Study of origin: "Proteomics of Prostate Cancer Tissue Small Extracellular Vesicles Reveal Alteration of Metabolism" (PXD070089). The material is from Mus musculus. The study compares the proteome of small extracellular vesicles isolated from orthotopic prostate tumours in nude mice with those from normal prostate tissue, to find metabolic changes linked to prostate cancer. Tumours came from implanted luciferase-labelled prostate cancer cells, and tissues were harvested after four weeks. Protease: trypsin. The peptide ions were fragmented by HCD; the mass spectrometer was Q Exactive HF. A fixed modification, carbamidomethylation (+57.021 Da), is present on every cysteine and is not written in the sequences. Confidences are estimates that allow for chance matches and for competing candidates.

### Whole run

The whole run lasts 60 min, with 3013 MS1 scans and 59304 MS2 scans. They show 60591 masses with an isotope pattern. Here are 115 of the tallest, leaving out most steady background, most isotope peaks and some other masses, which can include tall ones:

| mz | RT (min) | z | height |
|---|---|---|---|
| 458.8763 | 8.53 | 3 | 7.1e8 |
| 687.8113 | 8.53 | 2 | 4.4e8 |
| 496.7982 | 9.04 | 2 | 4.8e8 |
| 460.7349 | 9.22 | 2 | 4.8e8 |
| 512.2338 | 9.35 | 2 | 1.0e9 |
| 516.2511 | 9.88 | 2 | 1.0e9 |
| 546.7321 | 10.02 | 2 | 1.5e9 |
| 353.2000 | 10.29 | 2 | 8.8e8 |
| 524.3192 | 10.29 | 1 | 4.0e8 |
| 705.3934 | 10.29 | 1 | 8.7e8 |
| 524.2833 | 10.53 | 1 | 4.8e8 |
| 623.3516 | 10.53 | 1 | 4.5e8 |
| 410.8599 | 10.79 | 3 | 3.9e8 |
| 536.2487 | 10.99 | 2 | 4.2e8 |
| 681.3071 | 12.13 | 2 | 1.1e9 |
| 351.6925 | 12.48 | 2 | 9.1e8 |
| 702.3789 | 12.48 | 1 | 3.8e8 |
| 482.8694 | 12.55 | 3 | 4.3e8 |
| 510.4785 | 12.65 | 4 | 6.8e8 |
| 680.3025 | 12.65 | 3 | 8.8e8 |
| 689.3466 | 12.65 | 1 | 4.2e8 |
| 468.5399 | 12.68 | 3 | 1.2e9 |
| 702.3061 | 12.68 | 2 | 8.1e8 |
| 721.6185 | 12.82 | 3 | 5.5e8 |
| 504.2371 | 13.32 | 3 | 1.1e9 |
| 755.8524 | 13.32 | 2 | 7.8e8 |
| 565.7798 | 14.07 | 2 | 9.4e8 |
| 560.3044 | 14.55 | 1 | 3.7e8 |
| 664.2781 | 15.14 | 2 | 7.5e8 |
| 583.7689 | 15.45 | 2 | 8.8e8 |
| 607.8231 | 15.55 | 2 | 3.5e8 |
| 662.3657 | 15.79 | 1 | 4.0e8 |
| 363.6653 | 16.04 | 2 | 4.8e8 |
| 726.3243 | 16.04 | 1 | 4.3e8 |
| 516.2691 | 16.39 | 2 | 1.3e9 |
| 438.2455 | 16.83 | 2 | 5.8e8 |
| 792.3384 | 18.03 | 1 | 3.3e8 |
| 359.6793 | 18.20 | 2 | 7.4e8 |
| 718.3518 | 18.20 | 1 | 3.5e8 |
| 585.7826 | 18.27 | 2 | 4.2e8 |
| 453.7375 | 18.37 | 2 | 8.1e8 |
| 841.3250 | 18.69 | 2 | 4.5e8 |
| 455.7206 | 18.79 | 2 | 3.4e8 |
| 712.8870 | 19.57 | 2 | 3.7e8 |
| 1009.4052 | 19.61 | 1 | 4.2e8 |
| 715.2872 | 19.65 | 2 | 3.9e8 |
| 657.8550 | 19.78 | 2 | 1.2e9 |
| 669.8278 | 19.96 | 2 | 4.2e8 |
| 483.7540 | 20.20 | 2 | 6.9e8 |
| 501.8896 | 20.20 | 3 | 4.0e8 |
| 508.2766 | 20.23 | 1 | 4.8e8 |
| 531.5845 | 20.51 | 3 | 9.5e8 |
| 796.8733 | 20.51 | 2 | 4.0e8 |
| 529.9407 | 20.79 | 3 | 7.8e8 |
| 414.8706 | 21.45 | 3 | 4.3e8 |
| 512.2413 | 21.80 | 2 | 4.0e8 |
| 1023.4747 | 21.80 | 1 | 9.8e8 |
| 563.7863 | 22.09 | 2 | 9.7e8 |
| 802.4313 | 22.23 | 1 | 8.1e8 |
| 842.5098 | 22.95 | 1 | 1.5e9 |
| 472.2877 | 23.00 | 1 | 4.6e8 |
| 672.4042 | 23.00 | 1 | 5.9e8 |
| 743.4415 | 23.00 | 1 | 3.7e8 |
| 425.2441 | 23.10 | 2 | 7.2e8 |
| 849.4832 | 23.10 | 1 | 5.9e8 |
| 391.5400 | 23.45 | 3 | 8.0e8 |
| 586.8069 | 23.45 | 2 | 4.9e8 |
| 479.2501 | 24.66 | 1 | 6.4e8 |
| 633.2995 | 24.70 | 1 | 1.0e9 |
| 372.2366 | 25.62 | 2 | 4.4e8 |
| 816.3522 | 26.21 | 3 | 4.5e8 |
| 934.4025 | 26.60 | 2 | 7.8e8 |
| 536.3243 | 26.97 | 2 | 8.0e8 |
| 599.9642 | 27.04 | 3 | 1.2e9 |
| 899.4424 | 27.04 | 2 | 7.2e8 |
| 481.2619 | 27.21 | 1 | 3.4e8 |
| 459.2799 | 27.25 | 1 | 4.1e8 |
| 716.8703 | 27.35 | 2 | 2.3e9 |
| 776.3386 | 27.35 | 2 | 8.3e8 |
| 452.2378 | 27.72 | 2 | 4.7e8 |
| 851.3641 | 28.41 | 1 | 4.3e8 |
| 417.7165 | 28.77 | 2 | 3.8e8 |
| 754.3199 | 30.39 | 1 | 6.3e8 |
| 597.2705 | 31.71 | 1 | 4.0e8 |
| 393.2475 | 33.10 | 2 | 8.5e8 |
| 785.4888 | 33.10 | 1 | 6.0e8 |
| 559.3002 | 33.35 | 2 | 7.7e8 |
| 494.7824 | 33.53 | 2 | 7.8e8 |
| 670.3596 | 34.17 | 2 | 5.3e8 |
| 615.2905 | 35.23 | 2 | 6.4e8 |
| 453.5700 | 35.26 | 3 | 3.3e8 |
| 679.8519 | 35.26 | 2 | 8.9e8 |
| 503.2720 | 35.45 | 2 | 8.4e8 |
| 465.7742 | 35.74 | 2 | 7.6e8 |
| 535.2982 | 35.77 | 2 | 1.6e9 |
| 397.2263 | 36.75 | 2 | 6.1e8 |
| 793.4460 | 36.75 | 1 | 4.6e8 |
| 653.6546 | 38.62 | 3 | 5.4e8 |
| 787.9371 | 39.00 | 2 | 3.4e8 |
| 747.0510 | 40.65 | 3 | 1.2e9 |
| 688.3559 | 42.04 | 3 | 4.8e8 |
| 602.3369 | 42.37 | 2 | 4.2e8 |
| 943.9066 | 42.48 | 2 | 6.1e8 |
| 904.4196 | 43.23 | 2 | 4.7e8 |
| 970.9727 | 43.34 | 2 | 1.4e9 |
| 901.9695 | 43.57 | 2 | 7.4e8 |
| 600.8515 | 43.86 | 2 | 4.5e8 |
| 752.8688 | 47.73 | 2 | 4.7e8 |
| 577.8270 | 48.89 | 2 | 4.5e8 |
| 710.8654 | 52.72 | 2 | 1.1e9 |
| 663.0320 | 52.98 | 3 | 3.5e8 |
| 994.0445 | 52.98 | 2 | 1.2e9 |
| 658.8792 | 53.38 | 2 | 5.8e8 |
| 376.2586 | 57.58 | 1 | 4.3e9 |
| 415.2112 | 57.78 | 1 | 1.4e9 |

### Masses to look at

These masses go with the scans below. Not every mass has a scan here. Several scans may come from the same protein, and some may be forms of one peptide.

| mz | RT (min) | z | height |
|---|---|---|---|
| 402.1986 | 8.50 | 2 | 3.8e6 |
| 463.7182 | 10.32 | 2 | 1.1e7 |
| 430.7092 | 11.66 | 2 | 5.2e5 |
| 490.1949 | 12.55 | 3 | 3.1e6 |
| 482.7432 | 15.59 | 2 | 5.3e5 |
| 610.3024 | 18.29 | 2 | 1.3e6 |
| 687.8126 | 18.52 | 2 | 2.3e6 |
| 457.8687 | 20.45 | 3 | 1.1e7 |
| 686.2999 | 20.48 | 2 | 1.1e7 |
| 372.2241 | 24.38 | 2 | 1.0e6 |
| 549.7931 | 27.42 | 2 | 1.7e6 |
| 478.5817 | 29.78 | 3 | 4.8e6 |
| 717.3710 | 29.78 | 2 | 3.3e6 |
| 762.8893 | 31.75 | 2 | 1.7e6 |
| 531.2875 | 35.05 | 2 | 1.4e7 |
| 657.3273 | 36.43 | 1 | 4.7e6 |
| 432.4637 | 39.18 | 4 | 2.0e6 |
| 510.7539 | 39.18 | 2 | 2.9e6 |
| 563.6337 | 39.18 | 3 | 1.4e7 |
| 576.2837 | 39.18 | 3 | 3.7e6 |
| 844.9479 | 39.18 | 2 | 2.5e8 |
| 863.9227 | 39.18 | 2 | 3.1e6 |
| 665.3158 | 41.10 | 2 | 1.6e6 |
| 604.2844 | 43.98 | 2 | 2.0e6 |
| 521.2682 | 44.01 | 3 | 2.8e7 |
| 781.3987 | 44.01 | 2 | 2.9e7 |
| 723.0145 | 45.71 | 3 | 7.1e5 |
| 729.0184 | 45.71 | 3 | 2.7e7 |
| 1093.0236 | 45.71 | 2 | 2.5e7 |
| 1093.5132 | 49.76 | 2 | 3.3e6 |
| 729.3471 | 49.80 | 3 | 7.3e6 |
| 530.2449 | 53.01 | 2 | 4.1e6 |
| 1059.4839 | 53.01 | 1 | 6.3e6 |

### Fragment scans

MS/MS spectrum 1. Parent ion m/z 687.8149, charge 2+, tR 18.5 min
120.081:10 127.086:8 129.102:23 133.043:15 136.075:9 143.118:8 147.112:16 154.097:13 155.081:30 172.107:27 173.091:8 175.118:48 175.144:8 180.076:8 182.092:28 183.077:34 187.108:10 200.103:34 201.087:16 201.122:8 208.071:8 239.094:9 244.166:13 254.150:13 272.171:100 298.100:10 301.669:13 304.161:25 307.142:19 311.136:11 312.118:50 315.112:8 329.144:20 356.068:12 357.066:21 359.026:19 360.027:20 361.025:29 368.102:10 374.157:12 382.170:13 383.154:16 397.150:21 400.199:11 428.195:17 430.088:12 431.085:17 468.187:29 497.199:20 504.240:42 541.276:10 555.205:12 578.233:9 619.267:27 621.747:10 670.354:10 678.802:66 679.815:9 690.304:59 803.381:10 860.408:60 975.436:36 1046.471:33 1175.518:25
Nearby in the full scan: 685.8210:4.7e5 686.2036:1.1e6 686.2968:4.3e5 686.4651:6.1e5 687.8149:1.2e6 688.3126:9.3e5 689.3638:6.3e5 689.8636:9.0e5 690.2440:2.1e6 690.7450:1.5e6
Peak assignments:
| m/z | ion |
|---|---|
| 175.12 | y1 +R |
| 304.16 | y2 +E |
| 504.24 | y4 +AE |
| 619.27 | y5 +D |
| 690.30 | y6 +A |
| 803.38 | y7 +L |
| 860.41 | y8 +G |
| 975.44 | y9 +D |
| 1046.47 | y10 +A |
| 1175.52 | y11 +E |
| 200.10 | b2 +QA |
| 329.14 | b3 +E |
| 182.09 | b2-H2O |
| 183.08 | b2-NH3 |
| 311.14 | b3-H2O |
| 312.12 | b3-NH3 |
| 382.17 | b4-H2O |
| 383.15 | b4-NH3 |
| 497.20 | b5-H2O |
| 555.21 | b6-NH3 |
| 172.11 | a2 |
| 678.80 | precursor-H2O^2 |
| 173.09 | internal AE-CO |
| 201.09 | internal AE |
Possible sequences:
#1 QAEADGLADAEER, 90%
Protein: Myosin-4 (Myh4, Q5SX39)

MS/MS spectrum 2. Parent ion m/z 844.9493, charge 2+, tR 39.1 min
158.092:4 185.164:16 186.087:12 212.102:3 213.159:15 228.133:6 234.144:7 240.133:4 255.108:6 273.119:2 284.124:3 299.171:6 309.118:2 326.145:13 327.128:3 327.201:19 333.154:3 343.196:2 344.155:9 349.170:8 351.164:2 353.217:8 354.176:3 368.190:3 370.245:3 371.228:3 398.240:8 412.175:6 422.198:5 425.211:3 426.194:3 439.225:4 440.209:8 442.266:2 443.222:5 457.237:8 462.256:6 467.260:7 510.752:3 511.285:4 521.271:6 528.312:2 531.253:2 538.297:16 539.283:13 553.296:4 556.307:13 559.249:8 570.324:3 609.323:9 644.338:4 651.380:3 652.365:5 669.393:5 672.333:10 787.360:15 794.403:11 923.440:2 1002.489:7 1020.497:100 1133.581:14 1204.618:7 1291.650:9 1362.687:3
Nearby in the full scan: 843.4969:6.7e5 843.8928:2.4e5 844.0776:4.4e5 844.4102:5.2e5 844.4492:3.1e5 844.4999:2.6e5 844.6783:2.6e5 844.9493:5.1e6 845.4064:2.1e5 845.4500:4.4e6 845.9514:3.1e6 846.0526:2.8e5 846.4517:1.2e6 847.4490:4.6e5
Peak assignments:
| m/z | ion |
|---|---|
| 234.14 | y2 +SK |
| 349.17 | y3 +D |
| 462.26 | y4 +I |
| 609.32 | y5 +F |
| 794.40 | y7 +GQ |
| 923.44 | y8 +E |
| 1020.50 | y9 +P |
| 510.75 | y9^2 |
| 1133.58 | y10 +I |
| 1204.62 | y11 +A |
| 1291.65 | y12 +S |
| 1362.69 | y13 +A |
| 213.16 | b2 +VL |
| 327.20 | b3 +N |
| 398.24 | b4 +A |
| 556.31 | b6 +SA |
| 669.39 | b7 +I |
| 1002.49 | y9-H2O |
| 467.26 | b5-H2O |
| 538.30 | b6-H2O |
| 539.28 | b6-NH3 |
| 651.38 | b7-H2O |
| 652.37 | b7-NH3 |
| 185.16 | a2 |
| 370.25 | a4 |
| 528.31 | a6 |
| 158.09 | internal NA-CO |
| 186.09 | internal NA |
| 228.13 | internal LN |
| 255.11 | internal NAS-H2O |
| 273.12 | internal NAS |
| 284.12 | internal PEG |
| 299.17 | internal LNA |
| 333.15 | internal GQF |
| 343.20 | internal ASAI |
| 344.16 | internal NASA |
| 559.25 | internal PEGQF |
| 672.33 | internal PEGQFI |
Possible sequences:
#1 VLNASAIPEGQFIDSK, 99%
Protein: Myosin-4 (Myh4, Q5SX39) (or a close relative)

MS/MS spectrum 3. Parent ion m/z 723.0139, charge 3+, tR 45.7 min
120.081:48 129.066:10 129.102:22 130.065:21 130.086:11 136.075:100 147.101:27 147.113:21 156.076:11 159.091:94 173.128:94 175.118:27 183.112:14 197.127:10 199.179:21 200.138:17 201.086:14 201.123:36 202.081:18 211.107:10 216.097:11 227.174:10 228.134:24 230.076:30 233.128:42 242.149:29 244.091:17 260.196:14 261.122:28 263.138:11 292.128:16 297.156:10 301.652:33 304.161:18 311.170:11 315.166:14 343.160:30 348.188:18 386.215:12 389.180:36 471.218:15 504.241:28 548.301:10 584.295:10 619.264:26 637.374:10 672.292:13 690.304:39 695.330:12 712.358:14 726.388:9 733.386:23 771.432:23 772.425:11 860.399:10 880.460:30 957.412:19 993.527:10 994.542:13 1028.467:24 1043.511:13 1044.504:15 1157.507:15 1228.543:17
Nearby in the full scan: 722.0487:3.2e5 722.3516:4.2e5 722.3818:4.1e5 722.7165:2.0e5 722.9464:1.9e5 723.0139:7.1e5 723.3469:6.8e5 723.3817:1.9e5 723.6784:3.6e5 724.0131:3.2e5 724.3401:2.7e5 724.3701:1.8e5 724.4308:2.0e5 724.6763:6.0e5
Compared with scan 1, the neutral mass is about 792.40 Da heavier. Shared peaks include scan 1's y1, y2, y4, y5, y6 and y8.
Peak assignments:
| m/z | ion |
|---|---|
| 175.12 | y1 +R |
| 304.16 | y2 +E |
| 504.24 | y4 +AE |
| 619.26 | y5 +D |
| 690.30 | y6 +A |
| 860.40 | y8 +GL |
| 957.41 | y9 +D[Dehydrated] |
| 1028.47 | y10 +A |
| 1157.51 | y11 +E |
| 1228.54 | y12 +A |
| 230.08 | b2 +ND |
| 343.16 | b3 +L |
| 471.22 | b4 +Q |
| 584.30 | b5 +L |
| 712.36 | b6 +Q |
| 672.29 | y6-H2O |
| 695.33 | b6-NH3 |
| 202.08 | a2 |
| 315.17 | a3 |
| 242.15 | internal GLA |
Possible sequences:
#1 NDLQLQVQAEAD[Dehydrated]GLADAEER, 90%
Protein: Myosin-4 (Myh4, Q5SX39)

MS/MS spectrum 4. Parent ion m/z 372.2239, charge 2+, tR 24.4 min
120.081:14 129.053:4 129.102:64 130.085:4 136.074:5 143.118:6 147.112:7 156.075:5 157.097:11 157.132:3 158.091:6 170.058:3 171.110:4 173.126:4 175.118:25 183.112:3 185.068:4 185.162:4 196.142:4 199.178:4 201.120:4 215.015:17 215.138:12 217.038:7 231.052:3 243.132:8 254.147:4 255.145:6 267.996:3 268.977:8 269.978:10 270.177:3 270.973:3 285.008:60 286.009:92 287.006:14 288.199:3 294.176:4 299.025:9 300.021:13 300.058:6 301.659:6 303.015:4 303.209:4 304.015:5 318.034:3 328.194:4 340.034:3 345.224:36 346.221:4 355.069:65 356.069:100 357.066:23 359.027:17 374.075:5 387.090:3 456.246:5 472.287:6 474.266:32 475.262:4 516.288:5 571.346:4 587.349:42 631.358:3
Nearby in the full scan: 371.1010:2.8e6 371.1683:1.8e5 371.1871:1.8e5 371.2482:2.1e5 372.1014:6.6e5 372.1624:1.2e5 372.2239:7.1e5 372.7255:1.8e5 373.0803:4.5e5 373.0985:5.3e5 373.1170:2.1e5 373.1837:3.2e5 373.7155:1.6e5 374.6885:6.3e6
Peak assignments:
| m/z | ion |
|---|---|
| 175.12 | y1 +R |
| 288.20 | y2 +I |
| 345.22 | y3 +G |
| 474.27 | y4 +E |
| 587.35 | y5 +L |
| 294.18 | y5^2 |
| 157.10 | b2 +GV |
| 270.18 | b3 +L |
| 456.25 | b5 +EG |
| 158.09 | y1-NH3 |
| 328.19 | y3-NH3 |
| 129.10 | a2 |
Possible sequences:
#1 GVLEGIR, 95%
Protein: Myosin-4 (Myh4, Q5SX39) (or a close relative)

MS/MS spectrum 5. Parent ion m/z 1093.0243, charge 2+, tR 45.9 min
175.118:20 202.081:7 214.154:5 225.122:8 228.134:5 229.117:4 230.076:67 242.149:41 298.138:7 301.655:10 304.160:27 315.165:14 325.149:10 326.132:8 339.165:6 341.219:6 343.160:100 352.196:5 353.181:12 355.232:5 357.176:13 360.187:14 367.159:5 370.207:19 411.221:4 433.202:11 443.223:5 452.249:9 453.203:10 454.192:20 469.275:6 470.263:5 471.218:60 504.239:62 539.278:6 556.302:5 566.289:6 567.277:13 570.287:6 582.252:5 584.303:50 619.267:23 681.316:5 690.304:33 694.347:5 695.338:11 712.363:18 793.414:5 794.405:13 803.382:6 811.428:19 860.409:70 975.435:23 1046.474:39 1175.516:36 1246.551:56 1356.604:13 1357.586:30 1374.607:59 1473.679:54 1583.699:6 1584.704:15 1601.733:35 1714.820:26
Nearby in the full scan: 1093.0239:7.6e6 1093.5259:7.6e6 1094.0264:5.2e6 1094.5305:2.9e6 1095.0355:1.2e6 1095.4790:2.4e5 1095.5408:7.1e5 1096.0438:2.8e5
Compared with scan 3, this peptide measures about 18.01 Da heavier. Shared peaks include that scan's b5, b6, y1, y2, y4, y5, y6 and y8. Moved by the same mass: scan 3's y9 to 975.44, y10 to 1046.47, y11 to 1175.52, y12 to 1246.55.
Peak assignments:
| m/z | ion |
|---|---|
| 175.12 | y1 +R |
| 304.16 | y2 +E |
| 433.20 | y3 +E |
| 504.24 | y4 +A |
| 619.27 | y5 +D |
| 690.30 | y6 +A |
| 803.38 | y7 +L |
| 860.41 | y8 +G |
| 975.44 | y9 +D |
| 1046.47 | y10 +A |
| 1175.52 | y11 +E |
| 1246.55 | y12 +A |
| 1374.61 | y13 +Q |
| 1473.68 | y14 +V |
| 1601.73 | y15 +Q |
| 1714.82 | y16 +L |
| 230.08 | b2 +ND |
| 343.16 | b3 +L |
| 471.22 | b4 +Q |
| 584.30 | b5 +L |
| 712.36 | b6 +Q |
| 811.43 | b7 +V |
| 1356.60 | y13-H2O |
| 1357.59 | y13-NH3 |
| 1584.70 | y15-NH3 |
| 325.15 | b3-H2O |
| 326.13 | b3-NH3 |
| 453.20 | b4-H2O |
| 454.19 | b4-NH3 |
| 566.29 | b5-H2O |
| 567.28 | b5-NH3 |
| 694.35 | b6-H2O |
| 695.34 | b6-NH3 |
| 793.41 | b7-H2O |
| 794.41 | b7-NH3 |
| 202.08 | a2 |
| 315.17 | a3 |
| 443.22 | a4 |
| 214.15 | internal LQ-CO |
| 228.13 | internal QV |
| 229.12 | internal DL |
| 242.15 | internal LQ |
| 341.22 | internal LQV |
| 355.23 | internal LQL |
| 357.18 | internal DLQ |
| 370.21 | internal QLQ |
| 469.28 | internal QLQV |
| 470.26 | internal DLQL |
Possible sequences:
#1 NDLQLQVQAEADGLADAEER, 99%
Protein: Myosin-4 (Myh4, Q5SX39)

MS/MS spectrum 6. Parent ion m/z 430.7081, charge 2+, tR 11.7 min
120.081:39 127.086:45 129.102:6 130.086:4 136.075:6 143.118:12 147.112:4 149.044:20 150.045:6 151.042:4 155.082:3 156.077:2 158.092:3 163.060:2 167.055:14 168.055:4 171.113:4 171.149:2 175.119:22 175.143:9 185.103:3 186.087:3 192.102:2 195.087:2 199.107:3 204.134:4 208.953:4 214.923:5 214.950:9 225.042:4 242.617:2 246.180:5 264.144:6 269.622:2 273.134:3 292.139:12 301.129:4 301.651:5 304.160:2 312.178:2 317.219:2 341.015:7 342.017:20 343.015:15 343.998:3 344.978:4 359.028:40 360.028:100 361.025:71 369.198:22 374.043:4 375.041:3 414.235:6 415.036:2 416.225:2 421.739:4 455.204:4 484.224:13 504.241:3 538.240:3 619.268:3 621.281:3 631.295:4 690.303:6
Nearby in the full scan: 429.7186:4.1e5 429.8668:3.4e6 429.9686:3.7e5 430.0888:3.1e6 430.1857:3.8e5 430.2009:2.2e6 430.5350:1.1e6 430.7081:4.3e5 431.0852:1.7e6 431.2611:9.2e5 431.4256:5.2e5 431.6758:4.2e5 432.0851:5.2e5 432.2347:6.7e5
Compared with scan 1, this peptide measures about 514.21 Da lighter. Shared peaks include that scan's y1, y2, y4, y5 and y6.
Peak assignments:
| m/z | ion |
|---|---|
| 175.12 | y1 +R |
| 304.16 | y2 +E |
| 504.24 | y4 +AE |
| 619.27 | y5 +D |
| 690.30 | y6 +A |
| 171.11 | b2 +GL |
| 158.09 | y1-NH3 |
| 301.13 | y5-H2O^2 |
| 143.12 | a2 |
Possible sequences:
#1 GLADAEER, 65%
Protein: Myosin-4 (Myh4, Q5SX39) (or a close relative), if the peptide is right

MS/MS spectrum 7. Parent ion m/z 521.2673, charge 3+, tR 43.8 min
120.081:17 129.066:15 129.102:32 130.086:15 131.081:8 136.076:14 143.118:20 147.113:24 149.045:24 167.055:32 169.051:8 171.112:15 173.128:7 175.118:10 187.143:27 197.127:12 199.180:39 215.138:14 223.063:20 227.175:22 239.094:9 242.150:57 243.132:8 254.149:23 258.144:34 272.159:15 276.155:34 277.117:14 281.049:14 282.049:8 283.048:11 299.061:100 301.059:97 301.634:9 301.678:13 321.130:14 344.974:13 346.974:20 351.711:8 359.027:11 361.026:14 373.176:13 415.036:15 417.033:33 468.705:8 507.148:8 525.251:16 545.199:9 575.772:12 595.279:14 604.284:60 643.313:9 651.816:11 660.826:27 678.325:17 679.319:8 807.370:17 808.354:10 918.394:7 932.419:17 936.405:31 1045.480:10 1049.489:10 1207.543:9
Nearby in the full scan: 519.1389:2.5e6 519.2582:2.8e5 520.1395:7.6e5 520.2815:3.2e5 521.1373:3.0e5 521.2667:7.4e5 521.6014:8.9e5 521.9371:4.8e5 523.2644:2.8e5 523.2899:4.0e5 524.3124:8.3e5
Peak assignments:
| m/z | ion |
|---|---|
| 147.11 | y1 +K |
| 276.16 | y2 +E |
| 678.33 | y5 +MRD |
| 807.37 | y6 +E |
| 936.41 | y7 +E |
| 468.71 | y7^2 |
| 1049.49 | y8 +L |
| 525.25 | y8^2 |
| 575.77 | y9^2 +T |
| 1207.54 | y10 +G |
| 604.28 | y10^2 |
| 660.83 | y11^2 +L |
| 129.07 | b2 +AG |
| 242.15 | b3 +L |
| 129.10 | y1-H2O |
| 130.09 | y1-NH3 |
| 258.14 | y2-H2O |
| 373.18 | y3-H2O |
| 918.39 | y7-H2O |
| 595.28 | y10-H2O^2 |
| 651.82 | y11-H2O^2 |
| 254.15 | internal LGT-H2O |
| 272.16 | internal LGT |
Possible sequences:
#1 AGLLGTLEEMRDEK, 99%
Protein: Myosin-4 (Myh4, Q5SX39)

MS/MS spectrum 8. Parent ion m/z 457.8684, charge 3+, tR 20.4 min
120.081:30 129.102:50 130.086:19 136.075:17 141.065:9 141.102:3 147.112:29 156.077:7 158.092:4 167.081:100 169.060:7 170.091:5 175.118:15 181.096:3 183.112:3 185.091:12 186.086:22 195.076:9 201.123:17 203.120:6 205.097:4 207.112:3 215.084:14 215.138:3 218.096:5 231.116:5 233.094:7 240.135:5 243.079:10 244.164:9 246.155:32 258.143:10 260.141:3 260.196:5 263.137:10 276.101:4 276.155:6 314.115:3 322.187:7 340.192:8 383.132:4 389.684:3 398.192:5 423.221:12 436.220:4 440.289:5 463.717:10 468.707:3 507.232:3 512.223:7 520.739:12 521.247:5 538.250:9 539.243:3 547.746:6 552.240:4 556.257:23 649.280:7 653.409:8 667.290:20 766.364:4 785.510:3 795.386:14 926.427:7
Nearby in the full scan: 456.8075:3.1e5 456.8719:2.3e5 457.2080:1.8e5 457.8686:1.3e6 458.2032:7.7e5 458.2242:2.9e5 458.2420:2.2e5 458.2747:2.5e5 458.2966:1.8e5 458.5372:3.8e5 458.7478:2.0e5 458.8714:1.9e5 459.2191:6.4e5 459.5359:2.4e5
Peak assignments:
| m/z | ion |
|---|---|
| 147.11 | y1 +K |
| 276.16 | y2 +E |
| 423.22 | y3 +F |
| 538.25 | y4 +D |
| 667.29 | y5 +E |
| 795.39 | y6 +K |
| 926.43 | y7 +M |
| 463.72 | y7^2 |
| 520.74 | y8^2 +N |
| 556.26 | y9^2 +A |
| 129.10 | y1-H2O |
| 130.09 | y1-NH3 |
| 258.14 | y2-H2O |
| 649.28 | y5-H2O |
| 389.68 | y6-NH3^2 |
| 512.22 | y8-NH3^2 |
| 547.75 | y9-NH3^2 |
| 243.08 | b2-H2O |
| 314.12 | b3-H2O |
| 233.09 | a2 |
| 120.08 | F immonium |
Possible sequences:
#1 EMANMKEDFEK, 99%
Protein: Myosin-4 (Myh4, Q5SX39)

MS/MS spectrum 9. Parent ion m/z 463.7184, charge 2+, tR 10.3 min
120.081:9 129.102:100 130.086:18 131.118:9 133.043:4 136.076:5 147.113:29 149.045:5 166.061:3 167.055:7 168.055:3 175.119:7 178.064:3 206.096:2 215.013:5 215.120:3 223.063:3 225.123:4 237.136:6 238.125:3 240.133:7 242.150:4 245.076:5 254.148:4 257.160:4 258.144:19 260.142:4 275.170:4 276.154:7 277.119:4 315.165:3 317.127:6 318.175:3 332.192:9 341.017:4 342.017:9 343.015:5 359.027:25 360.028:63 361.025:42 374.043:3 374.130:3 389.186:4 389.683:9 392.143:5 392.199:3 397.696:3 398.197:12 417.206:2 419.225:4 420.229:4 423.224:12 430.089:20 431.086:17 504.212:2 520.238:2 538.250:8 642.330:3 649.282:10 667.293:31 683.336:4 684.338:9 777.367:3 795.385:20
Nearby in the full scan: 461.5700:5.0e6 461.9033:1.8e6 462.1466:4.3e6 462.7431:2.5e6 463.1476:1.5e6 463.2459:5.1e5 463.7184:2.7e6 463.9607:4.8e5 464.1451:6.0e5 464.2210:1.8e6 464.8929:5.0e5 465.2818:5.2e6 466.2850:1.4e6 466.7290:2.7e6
Compared with scan 8, this peptide measures about 445.16 Da lighter. Recurring here: that scan's y1, y2, y3, y4, y5 and y6.
Peak assignments:
| m/z | ion |
|---|---|
| 147.11 | y1 +K |
| 276.15 | y2 +E |
| 423.22 | y3 +F |
| 538.25 | y4 +D |
| 667.29 | y5 +E |
| 795.39 | y6 +K |
| 398.20 | y6^2 |
| 260.14 | b2 +MK |
| 389.19 | b3 +E |
| 504.21 | b4 +D |
| 129.10 | y1-H2O |
| 130.09 | y1-NH3 |
| 258.14 | y2-H2O |
| 520.24 | y4-H2O |
| 649.28 | y5-H2O |
| 389.68 | y6-NH3^2 |
| 392.14 | internal EDF |
| 120.08 | F immonium |
Possible sequences:
#1 MKEDFEK, 99%
Protein: Myosin-4 (Myh4, Q5SX39)

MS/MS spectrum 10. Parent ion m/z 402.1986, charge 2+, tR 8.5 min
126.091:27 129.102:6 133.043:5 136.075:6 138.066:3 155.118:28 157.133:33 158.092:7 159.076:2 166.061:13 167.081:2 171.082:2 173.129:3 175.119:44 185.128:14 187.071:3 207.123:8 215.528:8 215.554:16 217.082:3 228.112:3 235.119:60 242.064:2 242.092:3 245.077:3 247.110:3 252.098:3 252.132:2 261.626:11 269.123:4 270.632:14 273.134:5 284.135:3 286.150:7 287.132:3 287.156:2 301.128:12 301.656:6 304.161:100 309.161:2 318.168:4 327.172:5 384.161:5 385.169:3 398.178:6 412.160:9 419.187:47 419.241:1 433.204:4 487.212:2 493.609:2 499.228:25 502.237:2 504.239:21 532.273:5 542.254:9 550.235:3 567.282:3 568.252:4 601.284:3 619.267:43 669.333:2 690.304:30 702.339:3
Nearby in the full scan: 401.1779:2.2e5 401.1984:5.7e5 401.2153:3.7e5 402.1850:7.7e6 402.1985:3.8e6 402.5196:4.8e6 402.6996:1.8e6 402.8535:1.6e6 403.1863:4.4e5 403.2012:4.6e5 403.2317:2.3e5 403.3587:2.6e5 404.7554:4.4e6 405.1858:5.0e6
Against scan 1, the neutral mass is about 571.23 Da lighter. Shared peaks include that scan's y1, y2, y4, y5 and y6.
Peak assignments:
| m/z | ion |
|---|---|
| 175.12 | y1 +R |
| 304.16 | y2 +E |
| 433.20 | y3 +E |
| 504.24 | y4 +A |
| 619.27 | y5 +D |
| 690.30 | y6 +A |
| 185.13 | b2 +LA |
| 158.09 | y1-NH3 |
| 286.15 | y2-H2O |
| 287.13 | y2-NH3 |
| 487.21 | y4-NH3 |
| 157.13 | a2 |
| 159.08 | internal AD-CO |
| 187.07 | internal AD |
Possible sequences:
#1 LADAEER, 99%
Protein: Myosin-4 (Myh4, Q5SX39) (or a close relative)

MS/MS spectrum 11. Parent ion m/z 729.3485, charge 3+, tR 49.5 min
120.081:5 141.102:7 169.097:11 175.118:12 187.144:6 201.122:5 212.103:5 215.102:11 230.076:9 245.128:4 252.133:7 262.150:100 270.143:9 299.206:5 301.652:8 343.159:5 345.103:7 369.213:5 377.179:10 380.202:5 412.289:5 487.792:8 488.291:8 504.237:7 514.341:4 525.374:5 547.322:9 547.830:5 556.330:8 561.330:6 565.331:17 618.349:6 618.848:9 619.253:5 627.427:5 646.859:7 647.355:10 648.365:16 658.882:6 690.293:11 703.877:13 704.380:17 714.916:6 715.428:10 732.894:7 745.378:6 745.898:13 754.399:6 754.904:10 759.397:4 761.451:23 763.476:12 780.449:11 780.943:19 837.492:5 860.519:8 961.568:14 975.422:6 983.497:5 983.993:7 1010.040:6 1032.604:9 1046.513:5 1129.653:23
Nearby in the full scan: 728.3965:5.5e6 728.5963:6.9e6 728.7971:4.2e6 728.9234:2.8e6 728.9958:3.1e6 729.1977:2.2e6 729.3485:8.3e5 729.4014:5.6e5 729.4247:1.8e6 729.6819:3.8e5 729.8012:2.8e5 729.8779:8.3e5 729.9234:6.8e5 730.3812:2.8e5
Peak assignments:
| m/z | ion |
|---|---|
| 175.12 | y1 +R |
| 504.24 | y4 +AEE |
| 690.29 | y6 +AD |
| 975.42 | y9 +DGL |
| 230.08 | b2 +ND |
| 343.16 | b3 +L |
Possible sequences:
#1 NDLQLQVQAEADGLADAEER selected as M+1, 25%
#2 NDLQLQVQ[Deamidated]AEADGLADAEER, 10%
#3 NDLQLQ[Deamidated]VQAEADGLADAEER, 10%
#4 NDLQ[Deamidated]LQVQAEADGLADAEER, 5%
Protein: Myosin-4 (Myh4, Q5SX39), if the peptide is right

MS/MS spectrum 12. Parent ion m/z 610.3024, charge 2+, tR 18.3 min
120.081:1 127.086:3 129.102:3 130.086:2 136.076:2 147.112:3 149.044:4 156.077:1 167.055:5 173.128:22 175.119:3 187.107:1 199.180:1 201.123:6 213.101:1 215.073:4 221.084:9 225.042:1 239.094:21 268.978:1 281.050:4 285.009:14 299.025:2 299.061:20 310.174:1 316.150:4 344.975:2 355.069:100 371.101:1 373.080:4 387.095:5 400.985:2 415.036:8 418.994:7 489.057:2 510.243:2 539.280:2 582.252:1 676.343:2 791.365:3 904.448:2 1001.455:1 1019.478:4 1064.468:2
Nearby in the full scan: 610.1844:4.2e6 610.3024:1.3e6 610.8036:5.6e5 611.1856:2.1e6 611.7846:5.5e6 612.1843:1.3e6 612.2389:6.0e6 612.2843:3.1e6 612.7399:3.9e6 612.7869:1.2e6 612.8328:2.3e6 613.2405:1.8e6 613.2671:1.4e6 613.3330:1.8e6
Peak assignments:
| m/z | ion |
|---|---|
| 147.11 | y1 +K |
| 310.17 | y2 +Y |
| 539.28 | y4 +TQ |
| 676.34 | y5 +H |
| 791.37 | y6 +D |
| 904.45 | y7 +I |
| 1019.48 | y8 +D |
| 510.24 | y8^2 |
| 201.12 | b2 +SI |
| 316.15 | b3 +D |
| 129.10 | y1-H2O |
| 130.09 | y1-NH3 |
| 173.13 | a2 |
| 136.08 | Y immonium |
Possible sequences:
#1 SIDIDHTQYK, 98%
Protein: Myosin-4 (Myh4, Q5SX39) (or a close relative)

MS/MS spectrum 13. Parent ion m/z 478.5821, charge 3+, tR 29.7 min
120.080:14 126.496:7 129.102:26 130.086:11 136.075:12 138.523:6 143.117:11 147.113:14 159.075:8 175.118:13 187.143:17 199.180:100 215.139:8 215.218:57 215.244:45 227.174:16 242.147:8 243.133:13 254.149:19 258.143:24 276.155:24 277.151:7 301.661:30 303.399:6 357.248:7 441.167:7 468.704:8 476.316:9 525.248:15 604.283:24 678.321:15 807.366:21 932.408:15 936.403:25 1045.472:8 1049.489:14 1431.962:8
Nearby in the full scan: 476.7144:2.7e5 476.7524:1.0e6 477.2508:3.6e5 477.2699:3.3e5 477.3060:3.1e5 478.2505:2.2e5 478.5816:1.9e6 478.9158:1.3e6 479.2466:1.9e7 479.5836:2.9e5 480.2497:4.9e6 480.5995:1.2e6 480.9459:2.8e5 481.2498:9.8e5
Against scan 7, the neutral mass is about 128.06 Da lighter. Shared peaks include that scan's y2, y5, y6, y7, y7^2, y8, y8^2 and y10^2.
Peak assignments:
| m/z | ion |
|---|---|
| 147.11 | y1 +K |
| 276.16 | y2 +E |
| 678.32 | y5 +MRD |
| 807.37 | y6 +E |
| 936.40 | y7 +E |
| 468.70 | y7^2 |
| 1049.49 | y8 +L |
| 525.25 | y8^2 |
| 604.28 | y10^2 +GT |
| 227.17 | b2 +LL |
| 129.10 | y1-H2O |
| 130.09 | y1-NH3 |
| 258.14 | y2-H2O |
| 199.18 | a2 |
| 159.08 | internal GT |
| 187.14 | internal TL-CO |
| 215.14 | internal TL |
| 243.13 | internal LE |
Possible sequences:
#1 LLGTLEEMRDEK, 99%
Protein: Myosin-4 (Myh4, Q5SX39)

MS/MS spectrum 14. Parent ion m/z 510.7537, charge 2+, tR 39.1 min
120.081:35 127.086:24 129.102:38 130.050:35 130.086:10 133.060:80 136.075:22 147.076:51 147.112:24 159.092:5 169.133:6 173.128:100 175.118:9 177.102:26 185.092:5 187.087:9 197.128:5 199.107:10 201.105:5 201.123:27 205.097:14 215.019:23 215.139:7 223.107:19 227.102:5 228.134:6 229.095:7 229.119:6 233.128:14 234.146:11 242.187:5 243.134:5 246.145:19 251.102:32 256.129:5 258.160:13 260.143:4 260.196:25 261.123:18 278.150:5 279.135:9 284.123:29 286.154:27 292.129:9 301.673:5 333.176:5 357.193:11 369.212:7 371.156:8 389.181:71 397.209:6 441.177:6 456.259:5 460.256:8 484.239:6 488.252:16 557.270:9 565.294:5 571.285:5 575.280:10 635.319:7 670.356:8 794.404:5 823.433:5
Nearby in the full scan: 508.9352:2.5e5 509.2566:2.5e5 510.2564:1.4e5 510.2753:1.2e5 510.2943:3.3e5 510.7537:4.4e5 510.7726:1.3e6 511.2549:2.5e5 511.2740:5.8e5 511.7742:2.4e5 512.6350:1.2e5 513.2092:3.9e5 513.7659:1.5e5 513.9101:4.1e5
Peak assignments:
| m/z | ion |
|---|---|
| 147.11 | y1 +K |
| 234.15 | y2 +S |
| 794.40 | y7 |
| 227.10 | b2 +PE |
| 284.12 | b3 +G |
| 129.10 | y1-H2O |
| 130.09 | y1-NH3 |
| 199.11 | a2 |
| 256.13 | a3 |
| 120.08 | F immonium |
Possible sequences:
#1 PEGQFIDSK, 35%
Protein: Myosin-4 (Myh4, Q5SX39) (or a close relative), if the peptide is right

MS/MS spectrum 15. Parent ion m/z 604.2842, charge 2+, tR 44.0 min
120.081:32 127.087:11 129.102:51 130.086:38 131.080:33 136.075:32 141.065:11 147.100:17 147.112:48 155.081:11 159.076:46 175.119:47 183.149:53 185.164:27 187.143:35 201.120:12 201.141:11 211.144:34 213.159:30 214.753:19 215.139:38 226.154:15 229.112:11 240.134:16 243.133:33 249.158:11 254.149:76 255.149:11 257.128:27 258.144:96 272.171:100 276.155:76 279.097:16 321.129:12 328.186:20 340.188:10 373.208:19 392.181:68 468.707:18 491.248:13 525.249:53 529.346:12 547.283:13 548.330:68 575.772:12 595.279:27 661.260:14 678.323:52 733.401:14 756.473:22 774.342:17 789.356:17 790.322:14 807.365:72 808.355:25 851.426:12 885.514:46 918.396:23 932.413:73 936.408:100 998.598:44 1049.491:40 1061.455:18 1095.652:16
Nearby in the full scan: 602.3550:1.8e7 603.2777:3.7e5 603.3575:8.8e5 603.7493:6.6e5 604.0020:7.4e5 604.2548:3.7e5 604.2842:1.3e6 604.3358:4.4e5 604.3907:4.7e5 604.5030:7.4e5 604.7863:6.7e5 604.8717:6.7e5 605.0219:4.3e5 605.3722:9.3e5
Relative to scan 13, this peptide measures about 226.17 Da lighter. Shared peaks include scan 13's y1, y2, y5, y6, y7, y7^2, y8 and y8^2.
Peak assignments:
| m/z | ion |
|---|---|
| 147.11 | y1 +K |
| 276.16 | y2 +E |
| 547.28 | y4 +RD |
| 678.32 | y5 +M |
| 807.37 | y6 +E |
| 936.41 | y7 +E |
| 468.71 | y7^2 |
| 1049.49 | y8 +L |
| 525.25 | y8^2 |
| 575.77 | y9^2 +T |
| 159.08 | b2 +GT |
| 932.41 | b8 |
| 1061.46 | b9 +E |
| 129.10 | y1-H2O |
| 130.09 | y1-NH3 |
| 258.14 | y2-H2O |
| 789.36 | y6-H2O |
| 918.40 | y7-H2O |
| 141.07 | b2-H2O |
| 254.15 | b3-H2O |
| 131.08 | a2 |
| 595.28 | precursor-H2O^2 |
| 187.14 | internal TL-CO |
| 215.14 | internal TL |
| 243.13 | internal LE |
Possible sequences:
#1 GTLEEMRDEK, 99%
Protein: Myosin-4 (Myh4, Q5SX39)

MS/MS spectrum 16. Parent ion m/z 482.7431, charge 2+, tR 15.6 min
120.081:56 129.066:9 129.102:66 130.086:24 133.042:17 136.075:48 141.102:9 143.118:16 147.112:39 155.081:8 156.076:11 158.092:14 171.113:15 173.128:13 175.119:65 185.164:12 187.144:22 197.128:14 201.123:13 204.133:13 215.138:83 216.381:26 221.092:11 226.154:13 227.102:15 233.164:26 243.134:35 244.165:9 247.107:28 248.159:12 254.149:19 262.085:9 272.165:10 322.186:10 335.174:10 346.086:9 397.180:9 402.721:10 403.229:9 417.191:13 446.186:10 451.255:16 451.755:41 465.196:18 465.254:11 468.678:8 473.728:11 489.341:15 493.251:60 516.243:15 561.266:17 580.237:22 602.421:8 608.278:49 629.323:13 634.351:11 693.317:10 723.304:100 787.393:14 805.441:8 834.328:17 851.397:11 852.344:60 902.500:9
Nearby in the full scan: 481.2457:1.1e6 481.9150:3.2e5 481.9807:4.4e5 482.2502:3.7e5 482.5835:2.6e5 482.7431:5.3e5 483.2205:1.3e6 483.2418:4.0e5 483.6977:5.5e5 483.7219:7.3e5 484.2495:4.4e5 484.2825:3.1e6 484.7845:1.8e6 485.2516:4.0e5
Peak assignments:
| m/z | ion |
|---|---|
| 175.12 | y1 +R |
| 580.24 | y4 +EEM[Oxidation] |
| 693.32 | y5 +L |
| 851.40 | y7 +GT |
| 171.11 | b2 +LG |
| 272.17 | b3 +T |
| 158.09 | y1-NH3 |
| 516.24 | y4-CH4SO |
| 629.32 | y5-CH4SO |
| 787.39 | y7-CH4SO |
| 417.19 | y7-H2O^2 |
| 254.15 | b3-H2O |
| 143.12 | a2 |
| 244.17 | a3 |
| 473.73 | precursor-H2O^2 |
Possible sequences:
#1 LGTLEEM[Oxidation]R, 99%
Protein: Myosin-4 (Myh4, Q5SX39) (or a close relative)

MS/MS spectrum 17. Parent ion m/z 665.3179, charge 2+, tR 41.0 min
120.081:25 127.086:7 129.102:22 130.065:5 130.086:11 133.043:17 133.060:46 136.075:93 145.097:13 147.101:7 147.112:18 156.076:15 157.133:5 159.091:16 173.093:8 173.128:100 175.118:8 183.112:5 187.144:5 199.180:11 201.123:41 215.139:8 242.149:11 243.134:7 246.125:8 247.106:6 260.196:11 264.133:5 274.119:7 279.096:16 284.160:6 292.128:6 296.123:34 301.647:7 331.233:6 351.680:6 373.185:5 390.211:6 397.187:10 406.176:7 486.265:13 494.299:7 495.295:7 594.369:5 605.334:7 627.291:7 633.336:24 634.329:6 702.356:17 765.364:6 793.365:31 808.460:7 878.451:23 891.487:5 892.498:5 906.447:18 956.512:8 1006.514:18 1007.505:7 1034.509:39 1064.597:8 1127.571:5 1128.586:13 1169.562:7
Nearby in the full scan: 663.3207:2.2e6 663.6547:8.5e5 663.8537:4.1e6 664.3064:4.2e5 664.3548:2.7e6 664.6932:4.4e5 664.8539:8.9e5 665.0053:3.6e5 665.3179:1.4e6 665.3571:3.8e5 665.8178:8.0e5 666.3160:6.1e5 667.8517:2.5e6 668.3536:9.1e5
Peak assignments:
| m/z | ion |
|---|---|
| 133.06 | y1 +N |
| 296.12 | y2 +Y |
| 373.19 | b3 +RES |
| 486.27 | b4 +I |
| 633.34 | b5 +F |
| 793.37 | b6 +C |
| 397.19 | b6^2 |
| 906.45 | b7 +I |
| 1034.51 | b8 +Q |
| 279.10 | y2-NH3 |
| 878.45 | a7 |
| 1006.51 | a8 |
| 120.08 | F immonium |
| 133.04 | C(cam) immonium |
| 136.08 | Y immonium |
Possible sequences:
#1 RESIFCIQYN, 99%
Protein: Myosin-4 (Myh4, Q5SX39) (or a close relative)

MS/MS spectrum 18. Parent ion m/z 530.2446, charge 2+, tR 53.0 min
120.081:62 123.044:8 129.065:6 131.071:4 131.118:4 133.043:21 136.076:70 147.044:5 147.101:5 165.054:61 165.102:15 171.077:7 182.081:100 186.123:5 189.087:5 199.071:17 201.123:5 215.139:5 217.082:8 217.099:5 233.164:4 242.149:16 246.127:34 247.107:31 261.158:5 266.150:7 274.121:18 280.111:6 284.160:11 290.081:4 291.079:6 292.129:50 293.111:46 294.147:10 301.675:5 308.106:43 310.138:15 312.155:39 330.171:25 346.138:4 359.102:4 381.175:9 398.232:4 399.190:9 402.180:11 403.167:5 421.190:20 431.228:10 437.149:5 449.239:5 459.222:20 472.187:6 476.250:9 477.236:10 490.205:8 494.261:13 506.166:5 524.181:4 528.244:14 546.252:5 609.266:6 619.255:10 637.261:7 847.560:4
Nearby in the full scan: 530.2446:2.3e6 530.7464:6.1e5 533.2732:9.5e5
Peak assignments:
| m/z | ion |
|---|---|
| 182.08 | y1 +Y |
| 310.14 | y2 +Q |
| 217.08 | b2 +ES |
| 330.17 | b3 +I |
| 477.24 | b4 +F |
| 637.26 | b5 +C |
| 292.13 | y2-H2O |
| 293.11 | y2-NH3 |
| 199.07 | b2-H2O |
| 312.16 | b3-H2O |
| 459.22 | b4-H2O |
| 619.26 | b5-H2O |
| 189.09 | a2 |
| 449.24 | a4 |
| 609.27 | a5 |
| 201.12 | internal SI |
| 233.16 | internal IF-CO |
| 242.15 | internal IQ |
| 246.13 | internal CI-CO |
| 261.16 | internal IF |
| 274.12 | internal CI |
| 280.11 | internal FC-CO |
| 308.11 | internal FC |
| 402.18 | internal CIQ |
| 421.19 | internal IFC |
| 120.08 | F immonium |
| 133.04 | C(cam) immonium |
| 136.08 | Y immonium |
Possible sequences:
#1 ESIFCIQY, 99%
Protein: Myosin-4 (Myh4, Q5SX39) (or a close relative)

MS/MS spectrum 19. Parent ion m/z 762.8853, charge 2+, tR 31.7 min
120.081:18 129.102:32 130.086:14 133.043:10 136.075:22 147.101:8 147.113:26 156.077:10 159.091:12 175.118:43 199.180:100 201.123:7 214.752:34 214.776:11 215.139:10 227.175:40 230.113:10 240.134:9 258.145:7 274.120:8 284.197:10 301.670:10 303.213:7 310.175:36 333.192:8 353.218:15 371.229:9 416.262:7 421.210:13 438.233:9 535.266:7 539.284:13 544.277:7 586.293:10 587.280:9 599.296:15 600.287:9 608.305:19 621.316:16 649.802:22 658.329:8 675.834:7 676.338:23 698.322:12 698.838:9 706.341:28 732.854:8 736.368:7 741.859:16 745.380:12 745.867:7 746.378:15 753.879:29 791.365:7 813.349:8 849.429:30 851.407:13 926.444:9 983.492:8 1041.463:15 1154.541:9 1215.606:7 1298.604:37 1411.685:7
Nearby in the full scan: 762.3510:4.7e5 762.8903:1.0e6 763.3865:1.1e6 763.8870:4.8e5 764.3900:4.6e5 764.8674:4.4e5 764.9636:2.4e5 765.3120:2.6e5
Relative to scan 12, the neutral mass is about 305.17 Da heavier. Shared peaks include that scan's y1, y2, y4, y5 and y6. Shifted by that mass: scan 12's b3 to 621.32 (b6 here).
Peak assignments:
| m/z | ion |
|---|---|
| 147.11 | y1 +K |
| 310.18 | y2 +Y |
| 438.23 | y3 +Q |
| 539.28 | y4 +T |
| 676.34 | y5 +H |
| 791.37 | y6 +D |
| 1041.46 | y8 +D[Cation:Na]I |
| 1154.54 | y9 +I |
| 1298.60 | y11 +GS |
| 649.80 | y11^2 |
| 1411.69 | y12 +L |
| 706.34 | y12^2 |
| 227.18 | b2 +LL |
| 284.20 | b3 +G |
| 371.23 | b4 +S |
| 621.32 | b6 +ID[Cation:Na] |
| 849.43 | b8 +ID |
| 544.28 | b10^2 +HT |
| 1215.61 | b11 +Q |
| 608.31 | b11^2 |
| 129.10 | y1-H2O |
| 130.09 | y1-NH3 |
| 421.21 | y3-NH3 |
| 658.33 | y5-H2O |
| 353.22 | b4-H2O |
| 535.27 | b10-H2O^2 |
| 599.30 | b11-H2O^2 |
| 199.18 | a2 |
| 753.88 | precursor-H2O^2 |
| 201.12 | internal SI |
| 230.11 | internal TQ |
| 240.13 | internal LGS-H2O |
| 258.15 | internal LGS |
| 136.08 | Y immonium |
Possible sequences:
#1 LLGSIDIDHTQYK with a sodium ion in place of a proton (+21.982 Da); the site is not settled, 90%
Protein: Myosin-4 (Myh4, Q5SX39) (or a close relative)

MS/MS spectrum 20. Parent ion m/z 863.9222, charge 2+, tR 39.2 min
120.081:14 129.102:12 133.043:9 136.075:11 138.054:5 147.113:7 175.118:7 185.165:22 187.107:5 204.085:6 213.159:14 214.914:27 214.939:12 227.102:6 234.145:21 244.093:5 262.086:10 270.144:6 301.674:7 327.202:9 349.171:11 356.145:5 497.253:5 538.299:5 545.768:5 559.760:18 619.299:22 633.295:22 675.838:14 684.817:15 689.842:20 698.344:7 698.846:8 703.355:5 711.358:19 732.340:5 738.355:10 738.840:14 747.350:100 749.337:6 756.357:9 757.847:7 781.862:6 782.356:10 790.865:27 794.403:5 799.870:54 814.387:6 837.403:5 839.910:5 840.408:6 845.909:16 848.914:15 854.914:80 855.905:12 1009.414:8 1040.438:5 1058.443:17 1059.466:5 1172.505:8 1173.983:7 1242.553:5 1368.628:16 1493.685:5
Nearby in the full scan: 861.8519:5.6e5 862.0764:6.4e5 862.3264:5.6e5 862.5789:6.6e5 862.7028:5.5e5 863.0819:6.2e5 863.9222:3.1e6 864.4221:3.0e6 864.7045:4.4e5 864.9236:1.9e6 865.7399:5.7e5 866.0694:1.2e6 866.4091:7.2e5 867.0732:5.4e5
Compared with scan 2, the neutral mass is about 37.95 Da heavier. The peaks in common include that scan's b2, b3, y2, y3 and y7. Moved by the same mass: that scan's y9 to 1058.44, y11 to 1242.55.
Peak assignments:
| m/z | ion |
|---|---|
| 147.11 | y1 +K |
| 234.15 | y2 +S |
| 349.17 | y3 +D |
| 794.40 | y7 |
| 1058.44 | y9 +PE[Cation:Ca] |
| 1242.55 | y11 +AI |
| 757.85 | y14^2 +NAS |
| 814.39 | y15^2 +L |
| 213.16 | b2 +VL |
| 327.20 | b3 +N |
| 1493.69 | b14 |
| 129.10 | y1-H2O |
| 1040.44 | y9-H2O |
| 749.34 | y14-NH3^2 |
| 538.30 | b6-H2O |
| 185.17 | a2 |
| 854.91 | precursor-H2O^2 |
| 120.08 | F immonium |
Possible sequences:
#1 VLNASAIPEGQFIDSK with a calcium ion in place of two protons (+37.947 Da) (unlocalised), 90%
Protein: Myosin-4 (Myh4, Q5SX39) (or a close relative)

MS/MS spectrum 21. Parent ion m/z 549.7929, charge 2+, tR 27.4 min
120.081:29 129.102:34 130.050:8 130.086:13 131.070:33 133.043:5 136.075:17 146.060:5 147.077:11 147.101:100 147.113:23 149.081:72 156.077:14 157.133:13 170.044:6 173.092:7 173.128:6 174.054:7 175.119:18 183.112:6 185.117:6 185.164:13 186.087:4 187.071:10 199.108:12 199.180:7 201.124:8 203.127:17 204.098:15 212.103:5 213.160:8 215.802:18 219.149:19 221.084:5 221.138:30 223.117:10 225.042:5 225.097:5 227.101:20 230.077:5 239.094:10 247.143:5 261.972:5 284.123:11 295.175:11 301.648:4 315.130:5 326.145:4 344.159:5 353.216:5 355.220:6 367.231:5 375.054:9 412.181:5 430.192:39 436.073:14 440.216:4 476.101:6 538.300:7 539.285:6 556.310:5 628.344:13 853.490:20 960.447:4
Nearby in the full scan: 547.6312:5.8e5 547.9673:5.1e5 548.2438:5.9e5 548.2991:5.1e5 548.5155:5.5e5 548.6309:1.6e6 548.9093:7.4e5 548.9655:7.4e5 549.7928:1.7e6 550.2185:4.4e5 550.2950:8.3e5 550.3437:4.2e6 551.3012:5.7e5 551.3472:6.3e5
Relative to scan 2, this peptide measures about 590.31 Da lighter. Shared peaks include that scan's b2 and b6. Shifted by that mass: scan 2's y9 to 430.19 (y4 here).
Peak assignments:
| m/z | ion |
|---|---|
| 147.08 | y1 +Q |
| 204.10 | y2 +G |
| 430.19 | y4 +PE |
| 213.16 | b2 +VL |
| 556.31 | b6 |
| 130.05 | y1-NH3 |
| 186.09 | y2-H2O |
| 187.07 | y2-NH3 |
| 315.13 | y3-H2O |
| 412.18 | y4-H2O |
| 538.30 | b6-H2O |
| 539.29 | b6-NH3 |
| 185.16 | a2 |
Possible sequences:
#1 VLNASAIPEGQ, 99%
Protein: Myosin-4 (Myh4, Q5SX39) (or a close relative)

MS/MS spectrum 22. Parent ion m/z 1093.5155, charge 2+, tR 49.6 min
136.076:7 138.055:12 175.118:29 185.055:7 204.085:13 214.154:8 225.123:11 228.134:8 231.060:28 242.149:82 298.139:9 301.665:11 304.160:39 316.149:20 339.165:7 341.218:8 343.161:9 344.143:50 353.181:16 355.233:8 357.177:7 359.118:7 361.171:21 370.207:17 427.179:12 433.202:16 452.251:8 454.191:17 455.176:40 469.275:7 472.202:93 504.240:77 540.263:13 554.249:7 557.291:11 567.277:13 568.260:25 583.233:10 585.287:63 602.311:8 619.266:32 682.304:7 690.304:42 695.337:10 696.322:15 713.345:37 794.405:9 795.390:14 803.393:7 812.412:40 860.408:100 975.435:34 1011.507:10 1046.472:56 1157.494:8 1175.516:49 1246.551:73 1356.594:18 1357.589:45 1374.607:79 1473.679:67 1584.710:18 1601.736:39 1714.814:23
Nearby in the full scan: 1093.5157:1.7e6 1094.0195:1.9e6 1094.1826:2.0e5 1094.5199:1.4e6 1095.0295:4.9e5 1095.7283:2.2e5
Compared with scan 5, the neutral mass is about 0.98 Da heavier. Shared peaks include scan 5's y9, y10, y11, y12, y13, y14, y15 and y16. Shifted by that mass: that scan's b2 to 231.06, b3 to 344.14, b4 to 472.20, b5 to 585.29, b6 to 713.35.
Peak assignments:
| m/z | ion |
|---|---|
| 175.12 | y1 +R |
| 304.16 | y2 +E |
| 433.20 | y3 +E |
| 504.24 | y4 +A |
| 619.27 | y5 +D |
| 690.30 | y6 +A |
| 803.39 | y7 +L |
| 860.41 | y8 +G |
| 975.44 | y9 +D |
| 1046.47 | y10 +A |
| 1175.52 | y11 +E |
| 1246.55 | y12 +A |
| 1374.61 | y13 +Q |
| 1473.68 | y14 +V |
| 1601.74 | y15 +Q |
| 1714.81 | y16 +L |
| 231.06 | b2 +N[Deamidated]D |
| 344.14 | b3 +L |
| 472.20 | b4 +Q |
| 585.29 | b5 +L |
| 713.35 | b6 +Q |
| 812.41 | b7 +V |
| 1011.51 | b9 +QA |
| 1157.49 | y11-H2O |
| 1356.59 | y13-H2O |
| 1357.59 | y13-NH3 |
| 1584.71 | y15-NH3 |
| 454.19 | b4-H2O |
| 455.18 | b4-NH3 |
| 567.28 | b5-H2O |
| 568.26 | b5-NH3 |
| 695.34 | b6-H2O |
| 696.32 | b6-NH3 |
| 794.41 | b7-H2O |
| 795.39 | b7-NH3 |
| 316.15 | a3 |
| 557.29 | a5 |
| 214.15 | internal LQ-CO |
| 228.13 | internal QV |
| 242.15 | internal LQ |
| 341.22 | internal LQV |
| 355.23 | internal LQL |
| 357.18 | internal DLQ |
| 370.21 | internal QLQ |
| 469.28 | internal QLQV |
Possible sequences:
#1 N[Deamidated]DLQLQVQAEADGLADAEER, 98%
Protein: Myosin-4 (Myh4, Q5SX39)

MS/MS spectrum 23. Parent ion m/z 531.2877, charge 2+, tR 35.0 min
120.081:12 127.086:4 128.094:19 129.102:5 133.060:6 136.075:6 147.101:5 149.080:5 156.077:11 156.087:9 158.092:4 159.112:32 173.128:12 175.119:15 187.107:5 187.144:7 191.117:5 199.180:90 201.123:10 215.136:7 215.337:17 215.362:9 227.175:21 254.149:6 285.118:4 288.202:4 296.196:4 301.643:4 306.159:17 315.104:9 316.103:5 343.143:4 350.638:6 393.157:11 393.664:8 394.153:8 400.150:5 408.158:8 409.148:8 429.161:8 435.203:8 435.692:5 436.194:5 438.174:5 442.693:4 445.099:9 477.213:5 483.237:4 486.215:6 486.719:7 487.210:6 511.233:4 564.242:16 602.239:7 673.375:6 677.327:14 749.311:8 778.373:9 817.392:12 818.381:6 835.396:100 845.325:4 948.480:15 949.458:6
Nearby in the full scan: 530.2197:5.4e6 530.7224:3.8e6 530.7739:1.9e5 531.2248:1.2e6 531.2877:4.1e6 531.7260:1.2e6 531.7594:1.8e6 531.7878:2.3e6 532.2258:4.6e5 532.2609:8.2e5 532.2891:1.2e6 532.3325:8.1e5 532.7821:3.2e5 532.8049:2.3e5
Compared with scan 13, this peptide measures about 372.16 Da lighter. Shared peaks include that scan's b2. Shifted by that mass: scan 13's y5 to 306.16 (y2 here), y6 to 435.20 (y3 here), y7 to 564.24 (y4 here), y8 to 677.33 (y5 here).
Peak assignments:
| m/z | ion |
|---|---|
| 175.12 | y1 +R |
| 306.16 | y2 +M |
| 435.20 | y3 +E |
| 564.24 | y4 +E |
| 677.33 | y5 +L |
| 778.37 | y6 +T |
| 835.40 | y7 +G |
| 948.48 | y8 +L |
| 227.18 | b2 +LL |
| 158.09 | y1-NH3 |
| 817.39 | y7-H2O |
| 199.18 | a2 |
| 187.14 | internal TL-CO |
| 215.14 | internal TL |
Possible sequences:
#1 LLGTLEEMR, 99%
Protein: Myosin-4 (Myh4, Q5SX39) (or a close relative)

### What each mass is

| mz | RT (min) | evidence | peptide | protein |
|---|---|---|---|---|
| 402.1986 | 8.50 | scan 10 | LADAEER | Myh4 (or a close relative) |
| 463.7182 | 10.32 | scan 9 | MKEDFEK | Myh4 |
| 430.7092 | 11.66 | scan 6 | GLADAEER (uncertain) | Myh4 (or a close relative), if the peptide is right |
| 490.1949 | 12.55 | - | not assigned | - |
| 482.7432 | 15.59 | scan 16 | LGTLEEM[Oxidation]R | Myh4 (or a close relative) |
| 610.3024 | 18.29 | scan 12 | SIDIDHTQYK | Myh4 (or a close relative) |
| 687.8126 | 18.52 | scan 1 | QAEADGLADAEER | Myh4 |
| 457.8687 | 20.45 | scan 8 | EMANMKEDFEK | Myh4 |
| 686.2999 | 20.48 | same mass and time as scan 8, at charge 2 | EMANMKEDFEK | Myh4 |
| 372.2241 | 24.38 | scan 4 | GVLEGIR | Myh4 (or a close relative) |
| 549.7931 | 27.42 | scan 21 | VLNASAIPEGQ | Myh4 (or a close relative) |
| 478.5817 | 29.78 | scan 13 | LLGTLEEMRDEK | Myh4 |
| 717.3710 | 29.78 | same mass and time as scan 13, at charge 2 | LLGTLEEMRDEK | Myh4 |
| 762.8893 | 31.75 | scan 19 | LLGSIDIDHTQYK + a sodium ion in place of a proton (+21.982 Da) (site open) | Myh4 (or a close relative) |
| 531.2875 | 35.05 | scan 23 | LLGTLEEMR | Myh4 (or a close relative) |
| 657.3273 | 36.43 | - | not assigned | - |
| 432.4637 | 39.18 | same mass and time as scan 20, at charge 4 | VLNASAIPEGQFIDSK with a calcium ion in place of two protons (+37.947 Da) (unlocalised) | Myh4 (or a close relative) |
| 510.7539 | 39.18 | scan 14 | PEGQFIDSK (only a guess) | Myh4 (or a close relative), if the peptide is right |
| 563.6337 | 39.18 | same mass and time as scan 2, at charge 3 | VLNASAIPEGQFIDSK | Myh4 (or a close relative) |
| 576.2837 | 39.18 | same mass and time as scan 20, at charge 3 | VLNASAIPEGQFIDSK + a calcium ion in place of two protons (+37.947 Da) (site open) | Myh4 (or a close relative) |
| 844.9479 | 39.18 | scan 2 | VLNASAIPEGQFIDSK | Myh4 (or a close relative) |
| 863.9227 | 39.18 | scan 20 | VLNASAIPEGQFIDSK with a calcium ion in place of two protons (+37.947 Da); the site is not settled | Myh4 (or a close relative) |
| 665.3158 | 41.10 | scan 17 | RESIFCIQYN | Myh4 (or a close relative) |
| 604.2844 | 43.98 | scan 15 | GTLEEMRDEK | Myh4 |
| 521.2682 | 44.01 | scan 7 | AGLLGTLEEMRDEK | Myh4 |
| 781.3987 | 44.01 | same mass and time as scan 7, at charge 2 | AGLLGTLEEMRDEK | Myh4 |
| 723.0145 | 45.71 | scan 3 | NDLQLQVQAEAD[Dehydrated]GLADAEER | Myh4 |
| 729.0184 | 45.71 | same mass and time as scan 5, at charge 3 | NDLQLQVQAEADGLADAEER | Myh4 |
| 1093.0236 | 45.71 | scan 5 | NDLQLQVQAEADGLADAEER | Myh4 |
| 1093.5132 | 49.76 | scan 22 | N[Deamidated]DLQLQVQAEADGLADAEER | Myh4 |
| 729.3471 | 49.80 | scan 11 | NDLQLQVQAEADGLADAEER selected as M+1 (only a guess) | Myh4, if the peptide is right |
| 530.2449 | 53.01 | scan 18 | ESIFCIQY | Myh4 (or a close relative) |
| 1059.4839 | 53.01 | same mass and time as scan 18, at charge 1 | ESIFCIQY | Myh4 (or a close relative) |

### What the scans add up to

- Scans 1, 2, 3, 4, 5, 7, 8, 9, 10, 12, 13, 15, 16, 17, 18, 19, 20, 21, 22 and 23: 17 peptides of Myosin-4 (Myh4, Q5SX39). These scans cover residues 701-707, 728-743, 749-761, 771-784, 812-821, 852-862 and 889-908 of its 1939 residues. 10 of the peptides could also come from a close relative. Scans 6, 11 and 14 may belong here too.